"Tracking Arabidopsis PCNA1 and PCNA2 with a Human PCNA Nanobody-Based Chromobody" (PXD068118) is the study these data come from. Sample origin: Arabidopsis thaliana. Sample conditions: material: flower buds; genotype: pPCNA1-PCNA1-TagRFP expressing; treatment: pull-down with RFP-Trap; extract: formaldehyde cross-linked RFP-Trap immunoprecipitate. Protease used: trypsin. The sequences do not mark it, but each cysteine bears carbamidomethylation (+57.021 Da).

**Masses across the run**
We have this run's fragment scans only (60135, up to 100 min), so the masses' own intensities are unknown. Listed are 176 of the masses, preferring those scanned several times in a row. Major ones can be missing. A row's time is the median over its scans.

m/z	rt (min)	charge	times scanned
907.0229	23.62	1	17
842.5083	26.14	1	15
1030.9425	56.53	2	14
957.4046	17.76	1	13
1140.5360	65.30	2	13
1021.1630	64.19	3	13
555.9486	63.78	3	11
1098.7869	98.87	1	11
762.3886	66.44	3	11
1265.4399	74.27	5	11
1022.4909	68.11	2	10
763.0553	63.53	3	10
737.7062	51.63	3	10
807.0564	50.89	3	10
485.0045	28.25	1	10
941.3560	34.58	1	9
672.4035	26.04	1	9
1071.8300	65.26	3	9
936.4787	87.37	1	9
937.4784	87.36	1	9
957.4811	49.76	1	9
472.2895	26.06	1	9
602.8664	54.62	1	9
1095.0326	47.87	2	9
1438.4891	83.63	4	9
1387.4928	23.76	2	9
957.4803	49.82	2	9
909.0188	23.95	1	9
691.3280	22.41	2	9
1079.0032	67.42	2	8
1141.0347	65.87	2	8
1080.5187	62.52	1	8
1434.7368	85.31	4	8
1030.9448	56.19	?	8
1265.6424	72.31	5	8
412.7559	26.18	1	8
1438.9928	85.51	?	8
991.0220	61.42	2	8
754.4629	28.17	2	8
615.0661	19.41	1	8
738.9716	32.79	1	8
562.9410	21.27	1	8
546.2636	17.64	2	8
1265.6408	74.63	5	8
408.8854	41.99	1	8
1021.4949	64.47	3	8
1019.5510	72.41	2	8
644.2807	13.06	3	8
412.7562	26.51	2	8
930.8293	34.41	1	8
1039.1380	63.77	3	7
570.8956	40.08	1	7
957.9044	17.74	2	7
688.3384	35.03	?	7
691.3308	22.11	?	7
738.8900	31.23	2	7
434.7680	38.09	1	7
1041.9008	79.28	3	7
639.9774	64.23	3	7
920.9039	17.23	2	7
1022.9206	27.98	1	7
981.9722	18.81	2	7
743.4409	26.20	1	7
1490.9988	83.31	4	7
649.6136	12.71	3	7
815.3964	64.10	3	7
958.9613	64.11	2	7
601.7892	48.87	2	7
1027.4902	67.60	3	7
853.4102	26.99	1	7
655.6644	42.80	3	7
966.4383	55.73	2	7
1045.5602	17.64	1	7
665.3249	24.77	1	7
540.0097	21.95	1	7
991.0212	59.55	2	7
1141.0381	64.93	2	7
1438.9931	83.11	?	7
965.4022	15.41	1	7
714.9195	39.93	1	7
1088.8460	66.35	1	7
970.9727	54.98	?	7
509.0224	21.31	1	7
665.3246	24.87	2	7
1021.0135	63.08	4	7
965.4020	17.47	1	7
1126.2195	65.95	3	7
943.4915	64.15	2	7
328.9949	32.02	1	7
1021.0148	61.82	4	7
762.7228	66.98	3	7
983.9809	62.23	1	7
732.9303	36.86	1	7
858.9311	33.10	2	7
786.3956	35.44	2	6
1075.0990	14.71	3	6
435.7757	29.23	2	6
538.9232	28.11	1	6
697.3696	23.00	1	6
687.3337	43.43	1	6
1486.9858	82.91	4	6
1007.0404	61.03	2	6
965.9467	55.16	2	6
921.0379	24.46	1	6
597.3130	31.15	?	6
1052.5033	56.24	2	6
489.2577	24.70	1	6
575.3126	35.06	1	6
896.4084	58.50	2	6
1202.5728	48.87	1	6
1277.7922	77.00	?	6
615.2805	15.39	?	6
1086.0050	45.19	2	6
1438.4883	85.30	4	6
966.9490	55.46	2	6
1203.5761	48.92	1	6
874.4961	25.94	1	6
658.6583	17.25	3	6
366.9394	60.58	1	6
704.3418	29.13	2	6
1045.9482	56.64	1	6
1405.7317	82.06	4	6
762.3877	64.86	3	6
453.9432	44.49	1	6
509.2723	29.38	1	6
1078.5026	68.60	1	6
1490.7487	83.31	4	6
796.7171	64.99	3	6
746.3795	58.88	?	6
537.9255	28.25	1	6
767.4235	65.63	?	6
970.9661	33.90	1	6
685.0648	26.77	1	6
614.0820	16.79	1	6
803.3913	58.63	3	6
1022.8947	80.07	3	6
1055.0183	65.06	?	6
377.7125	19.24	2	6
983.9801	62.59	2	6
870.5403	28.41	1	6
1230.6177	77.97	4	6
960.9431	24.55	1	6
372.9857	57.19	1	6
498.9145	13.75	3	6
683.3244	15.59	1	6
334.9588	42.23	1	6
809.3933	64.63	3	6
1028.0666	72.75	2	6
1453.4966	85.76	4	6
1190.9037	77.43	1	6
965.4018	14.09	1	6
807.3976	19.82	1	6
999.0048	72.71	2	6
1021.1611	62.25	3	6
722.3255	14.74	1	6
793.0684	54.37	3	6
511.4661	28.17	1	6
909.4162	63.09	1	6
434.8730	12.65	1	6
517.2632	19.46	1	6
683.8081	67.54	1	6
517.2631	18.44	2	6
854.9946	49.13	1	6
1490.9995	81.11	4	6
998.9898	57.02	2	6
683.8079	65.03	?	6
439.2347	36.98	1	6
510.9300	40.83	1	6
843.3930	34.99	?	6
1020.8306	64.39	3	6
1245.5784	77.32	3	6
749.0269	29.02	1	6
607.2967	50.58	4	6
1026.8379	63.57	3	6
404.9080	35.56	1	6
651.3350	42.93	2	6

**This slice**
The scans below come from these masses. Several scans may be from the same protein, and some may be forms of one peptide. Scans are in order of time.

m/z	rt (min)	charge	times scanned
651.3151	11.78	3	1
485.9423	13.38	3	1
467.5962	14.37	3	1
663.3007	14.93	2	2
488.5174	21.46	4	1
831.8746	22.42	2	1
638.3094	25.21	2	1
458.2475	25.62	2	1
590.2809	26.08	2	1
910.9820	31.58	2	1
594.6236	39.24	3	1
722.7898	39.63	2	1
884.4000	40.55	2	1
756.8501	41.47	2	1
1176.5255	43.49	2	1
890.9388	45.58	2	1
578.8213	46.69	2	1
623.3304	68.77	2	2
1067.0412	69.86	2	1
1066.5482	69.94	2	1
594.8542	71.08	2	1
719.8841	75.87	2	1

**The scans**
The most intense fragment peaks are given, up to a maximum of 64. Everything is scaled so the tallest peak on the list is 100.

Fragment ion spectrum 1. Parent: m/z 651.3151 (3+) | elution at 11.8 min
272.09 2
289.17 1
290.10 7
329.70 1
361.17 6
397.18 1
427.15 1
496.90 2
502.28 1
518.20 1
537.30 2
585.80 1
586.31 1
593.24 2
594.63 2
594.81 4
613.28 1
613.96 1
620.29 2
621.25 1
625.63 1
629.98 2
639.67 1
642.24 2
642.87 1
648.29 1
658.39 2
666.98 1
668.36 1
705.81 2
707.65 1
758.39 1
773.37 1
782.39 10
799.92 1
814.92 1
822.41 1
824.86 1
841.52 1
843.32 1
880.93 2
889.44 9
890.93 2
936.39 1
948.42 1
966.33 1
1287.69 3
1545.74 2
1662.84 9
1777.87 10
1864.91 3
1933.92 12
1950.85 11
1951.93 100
Identified fragments: 272.09 (b3-H2O) | 290.10 (b3) | 329.70 (y6++) | 518.20 (b5) | 537.30 (y10++) | 585.80 (y11-H2O++) | 594.81 (y11++) | 629.98 (parent-CH4SO+++) | 658.39 (y6) | 773.37 (y14-H2O++) | 782.39 (y14++) | 880.93 (y16-NH3++) | 889.44 (y16++) | 1287.69 (y12) | 1545.74 (y14-H2O) | 1662.84 (y15) | 1777.87 (y16) | 1864.91 (y17) | 1951.93 (parent)
Sequence: SSDVEM[+15.9949]VDAEKSSAKQPK
Estimated confidence: secure, 99%

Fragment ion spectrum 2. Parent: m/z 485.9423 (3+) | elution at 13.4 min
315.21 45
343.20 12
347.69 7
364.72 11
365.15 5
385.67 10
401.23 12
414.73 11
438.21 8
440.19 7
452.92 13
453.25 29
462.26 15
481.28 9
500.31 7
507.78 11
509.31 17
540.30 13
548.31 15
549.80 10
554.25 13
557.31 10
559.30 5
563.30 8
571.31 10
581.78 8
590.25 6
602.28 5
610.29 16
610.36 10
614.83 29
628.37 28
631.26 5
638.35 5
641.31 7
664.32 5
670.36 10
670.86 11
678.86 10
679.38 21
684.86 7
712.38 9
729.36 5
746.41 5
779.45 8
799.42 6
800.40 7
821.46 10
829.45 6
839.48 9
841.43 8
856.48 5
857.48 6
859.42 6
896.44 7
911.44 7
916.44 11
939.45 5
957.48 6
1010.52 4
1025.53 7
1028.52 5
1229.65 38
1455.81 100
Identified fragments: 315.21 (y3) | 414.73 (b7++) | 452.92 (y12+++) | 548.31 (y10-H2O++) | 557.31 (y10++) | 571.31 (b10++) | 610.36 (y6-H2O) | 614.83 (y11++) | 628.37 (y6) | 670.36 (y12-NH3++) | 670.86 (y12-NH3++ isotope) | 678.86 (y12++) | 729.36 (b6) | 856.48 (y8) | 957.48 (b8) | 1010.52 (b9-H2O) | 1028.52 (b9) | 1455.81 (parent)
Sequence: VKDEKEVEAIPAK
Estimated confidence: secure, 99%

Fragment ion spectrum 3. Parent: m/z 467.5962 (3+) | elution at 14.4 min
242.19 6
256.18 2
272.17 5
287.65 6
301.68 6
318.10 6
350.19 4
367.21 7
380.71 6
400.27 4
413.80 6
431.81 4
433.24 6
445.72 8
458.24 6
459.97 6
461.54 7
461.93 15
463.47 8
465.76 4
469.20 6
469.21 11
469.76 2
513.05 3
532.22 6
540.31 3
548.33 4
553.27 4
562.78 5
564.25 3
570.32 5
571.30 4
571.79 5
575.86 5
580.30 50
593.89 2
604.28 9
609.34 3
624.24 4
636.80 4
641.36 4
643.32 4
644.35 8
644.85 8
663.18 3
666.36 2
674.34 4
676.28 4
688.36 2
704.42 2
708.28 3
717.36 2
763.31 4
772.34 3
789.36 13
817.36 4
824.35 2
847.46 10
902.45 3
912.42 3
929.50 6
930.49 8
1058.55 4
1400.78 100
Identified fragments: 242.19 (b2) | 272.17 (y2) | 400.27 (y3) | 461.93 (parent-NH3+++) | 571.30 (y10-H2O++) | 571.79 (y10-NH3++) | 580.30 (y10++) | 644.35 (y11++) | 644.85 (y11++ isotope) | 674.34 (b6) | 772.34 (b7-NH3) | 789.36 (b7) | 902.45 (b8) | 929.50 (y8) | 1058.55 (y9) | 1400.78 (parent)
Sequence: LKTESDDLVKPR
Estimated confidence: secure, 99%

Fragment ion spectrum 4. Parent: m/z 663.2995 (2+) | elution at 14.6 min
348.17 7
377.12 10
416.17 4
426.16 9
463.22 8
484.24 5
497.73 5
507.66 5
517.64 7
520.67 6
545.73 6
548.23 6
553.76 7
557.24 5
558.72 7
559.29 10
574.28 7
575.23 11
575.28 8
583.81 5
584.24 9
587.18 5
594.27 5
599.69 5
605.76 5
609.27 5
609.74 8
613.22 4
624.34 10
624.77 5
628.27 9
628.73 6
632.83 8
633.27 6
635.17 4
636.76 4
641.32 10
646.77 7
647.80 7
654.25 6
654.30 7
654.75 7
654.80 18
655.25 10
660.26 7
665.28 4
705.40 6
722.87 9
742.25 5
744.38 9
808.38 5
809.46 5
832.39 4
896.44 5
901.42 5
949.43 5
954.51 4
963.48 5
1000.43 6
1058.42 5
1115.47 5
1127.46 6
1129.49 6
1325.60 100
Identified fragments: none
Sequence: no reliable match

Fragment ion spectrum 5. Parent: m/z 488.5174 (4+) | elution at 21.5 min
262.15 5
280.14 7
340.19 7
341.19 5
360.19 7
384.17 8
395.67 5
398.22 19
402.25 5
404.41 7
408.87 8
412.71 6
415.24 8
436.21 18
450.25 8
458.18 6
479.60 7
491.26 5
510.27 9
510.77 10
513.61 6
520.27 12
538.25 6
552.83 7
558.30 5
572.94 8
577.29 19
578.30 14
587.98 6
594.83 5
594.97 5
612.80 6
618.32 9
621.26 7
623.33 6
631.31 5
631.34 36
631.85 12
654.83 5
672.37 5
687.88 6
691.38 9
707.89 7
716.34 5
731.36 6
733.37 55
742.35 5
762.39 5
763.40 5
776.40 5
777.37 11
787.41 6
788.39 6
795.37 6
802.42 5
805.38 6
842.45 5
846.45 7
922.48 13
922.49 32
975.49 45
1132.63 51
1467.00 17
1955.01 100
Identified fragments: 280.14 (y6-H2O++) | 415.24 (y4-H2O) | 510.27 (b10++) | 510.77 (b10++ isotope) | 520.27 (y5) | 558.30 (b6) | 577.29 (y6) | 631.34 (b12++) | 672.37 (y7-H2O) | 687.88 (b13++) | 707.89 (b14-NH3++) | 922.48 (b9) | 1132.63 (b11)
Sequence: RVGGSTHQVPIEIGSTQGK
Estimated confidence: probable, 90%

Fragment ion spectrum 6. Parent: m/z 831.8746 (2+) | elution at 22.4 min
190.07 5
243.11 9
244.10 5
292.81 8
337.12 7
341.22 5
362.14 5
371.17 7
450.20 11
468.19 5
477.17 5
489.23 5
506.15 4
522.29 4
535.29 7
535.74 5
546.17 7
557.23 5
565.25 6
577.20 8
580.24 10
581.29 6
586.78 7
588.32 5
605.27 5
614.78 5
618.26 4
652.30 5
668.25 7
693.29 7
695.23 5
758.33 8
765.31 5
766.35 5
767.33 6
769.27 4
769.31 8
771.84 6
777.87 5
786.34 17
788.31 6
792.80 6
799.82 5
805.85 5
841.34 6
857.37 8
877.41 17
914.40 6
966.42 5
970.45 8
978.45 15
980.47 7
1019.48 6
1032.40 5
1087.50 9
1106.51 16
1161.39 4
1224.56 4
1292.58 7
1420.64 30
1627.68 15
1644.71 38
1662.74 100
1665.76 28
Identified fragments: 243.11 (b2) | 371.17 (b3) | 450.20 (y4) | 468.19 (b4-H2O) | 557.23 (b5) | 668.25 (b6-NH3) | 693.29 (y6) | 766.35 (y14-NH3++) | 769.31 (b7-NH3) | 786.34 (b7) | 857.37 (b8) | 877.41 (y8) | 970.45 (b9) | 978.45 (y9) | 1106.51 (y10) | 1292.58 (y12) | 1420.64 (y13) | 1662.74 (parent)
Sequence: NQQDAQTAINEMN[+0.9840]GK
Estimated confidence: favoured, 80%

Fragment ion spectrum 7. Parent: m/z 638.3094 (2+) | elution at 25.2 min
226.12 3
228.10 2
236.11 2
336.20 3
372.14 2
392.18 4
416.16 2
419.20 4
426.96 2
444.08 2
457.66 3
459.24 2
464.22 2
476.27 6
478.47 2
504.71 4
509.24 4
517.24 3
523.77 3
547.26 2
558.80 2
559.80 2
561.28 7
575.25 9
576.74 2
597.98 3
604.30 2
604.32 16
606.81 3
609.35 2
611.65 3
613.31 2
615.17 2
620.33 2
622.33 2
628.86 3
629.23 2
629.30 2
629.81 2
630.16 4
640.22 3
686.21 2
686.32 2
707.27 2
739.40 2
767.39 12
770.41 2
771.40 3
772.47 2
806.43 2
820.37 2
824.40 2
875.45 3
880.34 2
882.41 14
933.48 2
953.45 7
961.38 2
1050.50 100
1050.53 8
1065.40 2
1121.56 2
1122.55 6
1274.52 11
Identified fragments: 459.24 (y4-NH3) | 476.27 (y4) | 509.24 (b6) | 517.24 (y9-NH3++) | 561.28 (y10++) | 575.25 (int. PADYQ) | 604.32 (y5) | 629.30 (parent-H2O++) | 767.39 (y6) | 882.41 (y7) | 953.45 (y8) | 1050.50 (y9) | 1121.56 (y10)
Sequence: [+26.0157]-AGAPADYQPGFR
Estimated confidence: favoured, 80%

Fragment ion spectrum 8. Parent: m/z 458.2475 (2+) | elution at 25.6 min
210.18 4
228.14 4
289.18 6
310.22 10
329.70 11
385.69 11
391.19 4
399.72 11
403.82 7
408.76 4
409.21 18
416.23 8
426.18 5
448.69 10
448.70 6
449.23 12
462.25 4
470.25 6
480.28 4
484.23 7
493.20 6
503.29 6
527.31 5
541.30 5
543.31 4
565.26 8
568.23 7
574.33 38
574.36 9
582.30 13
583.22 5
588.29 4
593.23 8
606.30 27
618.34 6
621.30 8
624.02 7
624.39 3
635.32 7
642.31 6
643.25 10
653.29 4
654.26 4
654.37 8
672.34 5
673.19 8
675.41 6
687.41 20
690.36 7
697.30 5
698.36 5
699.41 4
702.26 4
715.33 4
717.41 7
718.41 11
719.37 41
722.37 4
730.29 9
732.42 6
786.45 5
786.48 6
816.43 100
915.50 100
Identified fragments: 310.22 (b3) | 493.20 (y4) | 606.30 (y5) | 698.36 (b6) | 719.37 (y6) | 816.43 (y7) | 915.50 (parent)
Sequence: VPLIN[+0.9840]CAK
Estimated confidence: probable, 85%

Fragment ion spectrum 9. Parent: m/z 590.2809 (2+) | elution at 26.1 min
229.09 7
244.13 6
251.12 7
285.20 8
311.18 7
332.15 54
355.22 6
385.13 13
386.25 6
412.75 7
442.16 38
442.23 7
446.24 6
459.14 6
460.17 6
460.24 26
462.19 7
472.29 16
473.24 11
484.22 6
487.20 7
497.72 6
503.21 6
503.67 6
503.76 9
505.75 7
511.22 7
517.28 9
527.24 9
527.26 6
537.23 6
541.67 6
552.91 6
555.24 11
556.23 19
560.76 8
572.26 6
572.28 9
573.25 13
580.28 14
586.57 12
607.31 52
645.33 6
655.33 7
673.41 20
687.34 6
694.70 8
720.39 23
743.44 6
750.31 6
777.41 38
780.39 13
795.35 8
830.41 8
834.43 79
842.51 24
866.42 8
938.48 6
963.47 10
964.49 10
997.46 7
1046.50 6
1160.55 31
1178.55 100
Identified fragments: 332.15 (y3) | 385.13 (b4-H2O) | 442.16 (b5-H2O) | 442.23 (y4-H2O) | 460.17 (b5) | 460.24 (y4) | 473.24 (b9++) | 555.24 (b6-H2O) | 573.25 (b6) | 607.31 (y5) | 720.39 (y6) | 777.41 (y7) | 830.41 (b8-H2O) | 834.43 (y8) | 963.47 (y9) | 1046.50 (b10)
Sequence: ESEGGLFKPTD
Estimated confidence: secure, 99%

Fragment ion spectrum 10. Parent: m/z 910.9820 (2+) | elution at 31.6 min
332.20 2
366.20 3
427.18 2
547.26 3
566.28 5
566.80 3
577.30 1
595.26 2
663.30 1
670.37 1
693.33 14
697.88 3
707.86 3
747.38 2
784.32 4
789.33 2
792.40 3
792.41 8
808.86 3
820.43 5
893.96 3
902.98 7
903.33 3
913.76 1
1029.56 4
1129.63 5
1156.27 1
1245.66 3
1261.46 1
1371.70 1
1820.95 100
Identified fragments: 332.20 (y3) | 547.26 (b6-H2O) | 577.30 (y6) | 693.33 (b7) | 792.40 (b8) | 1029.56 (y10) | 1371.70 (b14-NH3) | 1820.95 (parent)
Sequence: [+26.0157]-VGGSTHQVPIEIGSTQGK
Estimated confidence: outside chance, 35%

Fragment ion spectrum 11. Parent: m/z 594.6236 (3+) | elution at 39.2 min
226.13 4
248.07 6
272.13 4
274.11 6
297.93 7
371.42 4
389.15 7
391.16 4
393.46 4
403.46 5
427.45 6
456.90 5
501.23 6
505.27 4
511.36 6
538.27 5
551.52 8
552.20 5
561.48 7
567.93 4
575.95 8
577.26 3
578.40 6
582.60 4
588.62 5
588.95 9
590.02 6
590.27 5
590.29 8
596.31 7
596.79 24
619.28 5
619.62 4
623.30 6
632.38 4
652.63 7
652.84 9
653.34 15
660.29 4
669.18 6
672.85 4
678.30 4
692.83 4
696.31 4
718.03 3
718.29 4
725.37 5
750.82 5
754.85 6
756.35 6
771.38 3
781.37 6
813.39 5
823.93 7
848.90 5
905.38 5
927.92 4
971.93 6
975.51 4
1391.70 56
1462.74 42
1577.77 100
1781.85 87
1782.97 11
Identified fragments: none
Sequence: none found

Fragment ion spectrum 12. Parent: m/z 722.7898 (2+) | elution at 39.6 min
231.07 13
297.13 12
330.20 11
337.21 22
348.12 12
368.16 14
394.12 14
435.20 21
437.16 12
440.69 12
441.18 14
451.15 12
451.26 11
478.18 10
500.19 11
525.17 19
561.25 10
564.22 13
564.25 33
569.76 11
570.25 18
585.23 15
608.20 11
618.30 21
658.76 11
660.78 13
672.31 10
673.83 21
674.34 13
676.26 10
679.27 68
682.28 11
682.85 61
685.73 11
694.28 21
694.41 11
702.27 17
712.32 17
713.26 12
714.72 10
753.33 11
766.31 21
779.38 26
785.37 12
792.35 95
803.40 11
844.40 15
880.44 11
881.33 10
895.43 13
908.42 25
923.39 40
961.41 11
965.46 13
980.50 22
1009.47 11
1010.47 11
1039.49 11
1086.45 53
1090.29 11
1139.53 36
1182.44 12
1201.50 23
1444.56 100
Identified fragments: 394.12 (int. N[+0.9840]DY) | 435.20 (y3) | 564.25 (y4) | 658.76 (y10++) | 679.27 (y5) | 694.28 (y11++) | 766.31 (b7) | 792.35 (y6) | 881.33 (b8) | 923.39 (y7) | 1086.45 (y8) | 1201.50 (y9) | 1444.56 (parent)
Sequence: GAN[+0.9840]DYMLDEMER
Estimated confidence: secure, 98%

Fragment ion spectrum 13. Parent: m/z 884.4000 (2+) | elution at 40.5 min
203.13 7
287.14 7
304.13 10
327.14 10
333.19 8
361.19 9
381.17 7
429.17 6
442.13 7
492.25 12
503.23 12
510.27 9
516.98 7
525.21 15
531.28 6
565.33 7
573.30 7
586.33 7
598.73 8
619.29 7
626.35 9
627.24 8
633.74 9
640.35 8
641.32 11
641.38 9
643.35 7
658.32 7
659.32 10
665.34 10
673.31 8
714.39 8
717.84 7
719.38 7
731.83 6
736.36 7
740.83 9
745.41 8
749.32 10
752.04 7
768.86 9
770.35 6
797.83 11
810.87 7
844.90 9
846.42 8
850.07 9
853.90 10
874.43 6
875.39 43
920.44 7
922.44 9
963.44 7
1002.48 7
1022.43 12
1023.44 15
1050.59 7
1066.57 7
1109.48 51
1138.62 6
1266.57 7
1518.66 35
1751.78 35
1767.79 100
Identified fragments: 492.25 (y4-H2O) | 503.23 (b5) | 641.32 (b7-H2O) | 659.32 (b7) | 673.31 (y5) | 731.83 (y13-H2O++) | 740.83 (y13++) | 770.35 (y6-H2O) | 875.39 (parent-H2O++) | 963.44 (b10-NH3) | 1022.43 (y8) | 1023.44 (y8 isotope) | 1109.48 (y9) | 1767.79 (parent)
Sequence: MVGNTGVSYADYSFEK
Estimated confidence: probable, 90%

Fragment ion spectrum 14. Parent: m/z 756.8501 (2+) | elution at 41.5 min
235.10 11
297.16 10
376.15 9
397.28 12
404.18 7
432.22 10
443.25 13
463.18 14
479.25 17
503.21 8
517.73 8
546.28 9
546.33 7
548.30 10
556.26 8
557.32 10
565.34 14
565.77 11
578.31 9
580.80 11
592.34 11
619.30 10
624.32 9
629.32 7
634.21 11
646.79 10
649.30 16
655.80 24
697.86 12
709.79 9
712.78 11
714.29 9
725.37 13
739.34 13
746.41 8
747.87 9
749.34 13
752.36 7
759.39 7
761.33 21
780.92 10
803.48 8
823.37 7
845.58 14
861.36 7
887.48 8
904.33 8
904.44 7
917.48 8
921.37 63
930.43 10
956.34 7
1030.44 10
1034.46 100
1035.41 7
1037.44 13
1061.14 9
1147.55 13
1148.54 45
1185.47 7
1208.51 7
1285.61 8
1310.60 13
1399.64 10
Identified fragments: 479.25 (b4) | 517.73 (y9++) | 565.77 (y10-NH3++) | 592.34 (b5) | 655.80 (y11++) | 752.36 (b6) | 761.33 (y7) | 921.37 (y8) | 1034.46 (y9) | 1147.55 (y10) | 1310.60 (y11)
Sequence: TTYLLCDEDIGGR
Estimated confidence: probable, 90%

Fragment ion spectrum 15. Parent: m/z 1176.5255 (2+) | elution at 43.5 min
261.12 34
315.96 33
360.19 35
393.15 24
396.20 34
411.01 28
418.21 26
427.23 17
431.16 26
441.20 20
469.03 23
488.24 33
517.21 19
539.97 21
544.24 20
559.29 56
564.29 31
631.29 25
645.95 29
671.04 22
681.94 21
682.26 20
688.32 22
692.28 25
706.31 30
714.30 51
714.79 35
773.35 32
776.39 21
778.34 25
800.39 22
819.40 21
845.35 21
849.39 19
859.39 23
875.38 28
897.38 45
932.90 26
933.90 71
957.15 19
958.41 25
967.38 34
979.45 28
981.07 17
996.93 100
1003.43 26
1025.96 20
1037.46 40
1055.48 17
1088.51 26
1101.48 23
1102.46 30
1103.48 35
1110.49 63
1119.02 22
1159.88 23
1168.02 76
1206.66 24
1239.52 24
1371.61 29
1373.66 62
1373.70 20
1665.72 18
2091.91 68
Identified fragments: 261.12 (y2) | 360.19 (y3) | 427.23 (int. AQVQ) | 488.24 (y4) | 559.29 (y5) | 688.32 (y6) | 778.34 (b7) | 849.39 (b8) | 897.38 (b16++) | 932.90 (b17++) | 996.93 (b18++) | 1003.43 (y9) | 1037.46 (b19-H2O++) | 1101.48 (b20-H2O++) | 1110.49 (b20++) | 1168.02 (parent-NH3++) | 1371.61 (y12-H2O) | 2091.91 (b19)
Sequence: FDELMAAANEEKEDAEAQVQN
Estimated confidence: probable, 90%

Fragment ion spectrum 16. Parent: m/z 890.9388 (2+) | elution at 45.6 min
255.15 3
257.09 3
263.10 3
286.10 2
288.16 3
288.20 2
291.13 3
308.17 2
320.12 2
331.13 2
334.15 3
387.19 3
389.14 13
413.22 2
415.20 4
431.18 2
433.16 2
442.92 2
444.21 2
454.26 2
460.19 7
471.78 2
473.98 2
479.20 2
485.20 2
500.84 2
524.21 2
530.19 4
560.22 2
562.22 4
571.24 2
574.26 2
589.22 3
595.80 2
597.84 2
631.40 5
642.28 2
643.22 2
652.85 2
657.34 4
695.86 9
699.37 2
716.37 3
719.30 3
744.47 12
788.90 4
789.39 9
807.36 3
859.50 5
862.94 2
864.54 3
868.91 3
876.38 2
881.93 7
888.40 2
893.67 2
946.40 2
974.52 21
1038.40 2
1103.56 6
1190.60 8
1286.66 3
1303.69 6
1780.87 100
Identified fragments: 288.16 (int. SLS) | 288.20 (y2) | 320.12 (b3) | 460.19 (b5-H2O) | 595.80 (y10++) | 631.40 (y5) | 695.86 (y12++) | 744.47 (y6) | 788.90 (y14++) | 807.36 (b8) | 859.50 (y7) | 881.93 (parent-H2O++) | 974.52 (y8) | 1103.56 (y9) | 1190.60 (y10) | 1286.66 (y11-NH3) | 1303.69 (y11) | 1780.87 (parent)
Sequence: GFDASLSEDDIKNTLR
Estimated confidence: secure, 99%

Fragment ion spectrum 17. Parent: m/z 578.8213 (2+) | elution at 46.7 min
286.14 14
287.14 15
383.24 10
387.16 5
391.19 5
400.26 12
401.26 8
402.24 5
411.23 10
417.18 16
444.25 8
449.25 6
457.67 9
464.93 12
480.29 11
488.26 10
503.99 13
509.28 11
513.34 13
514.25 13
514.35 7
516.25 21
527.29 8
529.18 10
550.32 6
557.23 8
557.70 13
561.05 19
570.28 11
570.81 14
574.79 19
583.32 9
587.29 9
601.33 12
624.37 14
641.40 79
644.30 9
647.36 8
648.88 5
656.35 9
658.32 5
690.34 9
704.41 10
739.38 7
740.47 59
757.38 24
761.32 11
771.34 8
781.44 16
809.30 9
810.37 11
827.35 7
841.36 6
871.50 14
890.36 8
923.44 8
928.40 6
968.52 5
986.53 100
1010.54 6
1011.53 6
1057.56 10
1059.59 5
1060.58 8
Identified fragments: 286.14 (b3) | 400.26 (y4) | 417.18 (b4) | 488.26 (a5) | 513.34 (y5) | 516.25 (b5) | 624.37 (y6-NH3) | 641.40 (y6) | 644.30 (b6) | 739.38 (b7-H2O) | 740.47 (y7) | 757.38 (b7) | 871.50 (y8) | 968.52 (y9-H2O) | 986.53 (y9) | 1010.54 (b10) | 1057.56 (y10)
Sequence: VADMVQLPGVK
Estimated confidence: secure, 99%

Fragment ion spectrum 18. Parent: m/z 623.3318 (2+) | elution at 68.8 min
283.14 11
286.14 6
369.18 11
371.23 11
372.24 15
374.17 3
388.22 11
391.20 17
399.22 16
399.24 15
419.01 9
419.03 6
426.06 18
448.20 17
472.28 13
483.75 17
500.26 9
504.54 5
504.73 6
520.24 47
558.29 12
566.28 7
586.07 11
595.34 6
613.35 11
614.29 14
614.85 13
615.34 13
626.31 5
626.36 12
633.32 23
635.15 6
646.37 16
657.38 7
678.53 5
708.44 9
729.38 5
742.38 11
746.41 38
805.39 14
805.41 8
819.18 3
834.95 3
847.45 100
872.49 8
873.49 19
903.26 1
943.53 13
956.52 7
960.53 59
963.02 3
Identified fragments: 286.14 (b3) | 371.23 (a4) | 374.17 (y3-NH3) | 391.20 (y3) | 399.22 (b4) | 520.24 (y4) | 595.34 (b6-H2O) | 613.35 (b6) | 633.32 (y5) | 708.44 (b7-H2O) | 729.38 (y6-NH3) | 746.41 (y6) | 847.45 (y7) | 960.53 (y8)
Sequence: GDILTLLESER
Estimated confidence: probable, 90%

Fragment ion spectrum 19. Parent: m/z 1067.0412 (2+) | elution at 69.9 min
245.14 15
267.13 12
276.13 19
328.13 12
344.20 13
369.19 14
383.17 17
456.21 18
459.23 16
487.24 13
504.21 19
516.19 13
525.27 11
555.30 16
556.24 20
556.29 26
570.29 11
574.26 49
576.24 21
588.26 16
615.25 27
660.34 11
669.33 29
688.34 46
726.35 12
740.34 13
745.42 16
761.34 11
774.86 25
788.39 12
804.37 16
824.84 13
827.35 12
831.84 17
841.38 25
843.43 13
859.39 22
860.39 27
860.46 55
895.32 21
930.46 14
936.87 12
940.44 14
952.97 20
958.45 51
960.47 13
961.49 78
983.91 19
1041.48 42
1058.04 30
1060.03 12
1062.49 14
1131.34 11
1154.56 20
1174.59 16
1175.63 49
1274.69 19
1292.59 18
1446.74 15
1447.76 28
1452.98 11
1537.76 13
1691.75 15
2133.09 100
Identified fragments: 245.14 (b2) | 344.20 (b3) | 459.23 (b4) | 556.24 (b5-H2O) | 574.26 (b5) | 669.33 (b6-H2O) | 726.35 (b7-H2O) | 745.42 (y7) | 841.38 (b8-H2O) | 843.43 (y8-NH3) | 859.39 (b8) | 860.46 (y8) | 930.46 (a9) | 940.44 (b9-H2O) | 958.45 (b9) | 961.49 (y9) | 1041.48 (b10-H2O) | 1058.04 (parent-H2O++) | 1154.56 (b11-H2O) | 1175.63 (y11) | 1274.69 (y12) | 1446.74 (y14)
Sequence: MLVDDIGDVTITN[+0.9840]DGATILR
Estimated confidence: secure, 98%

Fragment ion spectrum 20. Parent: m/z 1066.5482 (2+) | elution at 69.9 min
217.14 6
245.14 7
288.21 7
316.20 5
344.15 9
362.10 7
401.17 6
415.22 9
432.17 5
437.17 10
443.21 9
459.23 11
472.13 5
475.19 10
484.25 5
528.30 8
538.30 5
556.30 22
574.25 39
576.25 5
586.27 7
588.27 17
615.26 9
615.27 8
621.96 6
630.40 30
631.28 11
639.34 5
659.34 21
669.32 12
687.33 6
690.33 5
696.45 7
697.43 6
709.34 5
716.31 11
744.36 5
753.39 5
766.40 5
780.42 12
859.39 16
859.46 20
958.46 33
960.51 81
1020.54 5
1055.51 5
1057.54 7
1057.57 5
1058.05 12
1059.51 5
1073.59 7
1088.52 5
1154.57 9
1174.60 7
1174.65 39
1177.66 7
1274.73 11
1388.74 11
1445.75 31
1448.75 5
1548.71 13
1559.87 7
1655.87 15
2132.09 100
Against scan 19, this peptide measures about 0.99 Da lighter. Recurring here: that scan's b4, b5, b8 and b9. Shifted by that mass: scan 19's y8 to 859.46, y9 to 960.51, y11 to 1174.65, y14 to 1445.75.
Identified fragments: 288.21 (y2) | 316.20 (a3) | 344.15 (int. DDI) | 443.21 (int. LVDD) | 459.23 (b4) | 528.30 (y10-H2O++) | 574.25 (b5) | 630.40 (y6) | 659.34 (a6) | 669.32 (b6-H2O) | 687.33 (b6) | 744.36 (b7) | 859.39 (b8) | 859.46 (y8) | 958.46 (b9) | 960.51 (y9) | 1057.54 (parent-H2O++) | 1058.05 (parent-NH3++) | 1059.51 (b10) | 1073.59 (y10) | 1154.57 (b11-H2O) | 1174.65 (y11) | 1388.74 (y13) | 1445.75 (y14) | 1655.87 (y16-H2O) | 2132.09 (parent)
Sequence: MLVDDIGDVTITNDGATILR
Estimated confidence: secure, 99%

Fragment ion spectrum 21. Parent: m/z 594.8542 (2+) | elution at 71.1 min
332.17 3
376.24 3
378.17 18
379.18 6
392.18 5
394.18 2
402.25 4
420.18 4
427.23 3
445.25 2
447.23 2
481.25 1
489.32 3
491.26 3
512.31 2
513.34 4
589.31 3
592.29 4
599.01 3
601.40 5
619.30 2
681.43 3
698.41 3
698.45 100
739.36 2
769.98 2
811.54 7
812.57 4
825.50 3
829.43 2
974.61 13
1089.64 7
Identified fragments: 378.17 (b3) | 392.18 (int. DYL) | 601.40 (y5) | 681.43 (y6-NH3) | 698.45 (y6) | 811.54 (y7) | 974.61 (y8) | 1089.64 (y9)
Sequence: VDYLPLLLSR
Estimated confidence: secure, 99%

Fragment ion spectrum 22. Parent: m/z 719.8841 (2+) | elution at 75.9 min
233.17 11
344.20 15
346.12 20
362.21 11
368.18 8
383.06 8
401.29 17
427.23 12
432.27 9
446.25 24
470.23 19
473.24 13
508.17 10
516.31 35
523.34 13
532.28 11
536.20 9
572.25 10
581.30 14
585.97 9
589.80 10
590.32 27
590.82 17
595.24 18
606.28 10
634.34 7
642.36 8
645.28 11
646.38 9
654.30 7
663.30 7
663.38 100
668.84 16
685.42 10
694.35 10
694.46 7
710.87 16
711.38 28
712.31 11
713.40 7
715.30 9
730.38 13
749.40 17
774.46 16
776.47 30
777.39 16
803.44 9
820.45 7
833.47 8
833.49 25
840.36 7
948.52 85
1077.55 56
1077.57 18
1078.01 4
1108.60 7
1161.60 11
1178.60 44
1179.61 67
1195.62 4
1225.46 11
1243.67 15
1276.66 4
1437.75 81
Identified fragments: 233.17 (a2) | 344.20 (b3-H2O) | 346.12 (int. TED) | 362.21 (b3) | 401.29 (y3) | 473.24 (b4-H2O) | 516.31 (y4) | 581.30 (y10-NH3++) | 589.80 (y10++) | 606.28 (b5) | 645.28 (b6-H2O) | 663.30 (b6) | 663.38 (y5) | 710.87 (parent-H2O++) | 711.38 (parent-NH3++) | 776.47 (y6) | 833.49 (y7) | 948.52 (y8) | 1077.55 (y9) | 1161.60 (y10-NH3) | 1178.60 (y10)
Sequence: FLTEDGLFDIIR
Estimated confidence: secure, 99%

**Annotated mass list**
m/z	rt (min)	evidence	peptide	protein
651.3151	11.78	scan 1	SSDVEM[+15.9949]VDAEKSSAKQPK	NUCL1
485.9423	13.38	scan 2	VKDEKEVEAIPAK	RFC1
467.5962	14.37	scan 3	LKTESDDLVKPR	RFC1
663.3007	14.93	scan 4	unassigned	-
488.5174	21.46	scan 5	RVGGSTHQVPIEIGSTQGK	rps7-A
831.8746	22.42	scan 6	NQQDAQTAINEMN[+0.9840]GK (uncertain)	UBP1C (or a close relative), if the peptide is right
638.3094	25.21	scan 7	[+26.0157]-AGAPADYQPGFR (uncertain)	RPS10B, if the peptide is right
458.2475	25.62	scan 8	VPLIN[+0.9840]CAK	CCT1
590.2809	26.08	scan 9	ESEGGLFKPTD	-
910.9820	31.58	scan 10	[+26.0157]-VGGSTHQVPIEIGSTQGK (only a guess)	rps7-A, if the peptide is right
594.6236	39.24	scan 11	unassigned	-
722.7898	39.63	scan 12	GAN[+0.9840]DYMLDEMER	CCT1
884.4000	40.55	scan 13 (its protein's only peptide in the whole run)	MVGNTGVSYADYSFEK	At5g15980 (rests on one peptide)
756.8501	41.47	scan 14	TTYLLCDEDIGGR	RFC1
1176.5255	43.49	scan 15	FDELMAAANEEKEDAEAQVQN	At2g34160
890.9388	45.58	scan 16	GFDASLSEDDIKNTLR	NUCL1
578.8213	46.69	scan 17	VADMVQLPGVK	RFC1
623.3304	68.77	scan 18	GDILTLLESER	RPS28A
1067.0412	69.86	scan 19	MLVDDIGDVTITN[+0.9840]DGATILR	CCT1
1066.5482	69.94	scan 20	MLVDDIGDVTITNDGATILR	CCT1
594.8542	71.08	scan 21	VDYLPLLLSR	RFC1
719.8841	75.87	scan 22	FLTEDGLFDIIR	RFC1

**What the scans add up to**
- Scans 1 and 16: 2 peptides of Nucleolin 1 (NUCL1, Q9FVQ1). These scans cover residues 269-286 and 407-422 of its 557 residues.
- Scans 2, 3, 14, 17, 21 and 22: 6 peptides of Replication factor C subunit 1 (RFC1, Q9C587). These scans cover residues 67-79, 82-93, 245-257, 269-280, 755-764 and 837-847 of its 956 residues.
- Scans 8, 12, 19 and 20: 3 peptides of T-complex protein 1 subunit alpha (CCT1, P28769). These scans cover residues 47-66, 149-156 and 382-393 of its 545 residues.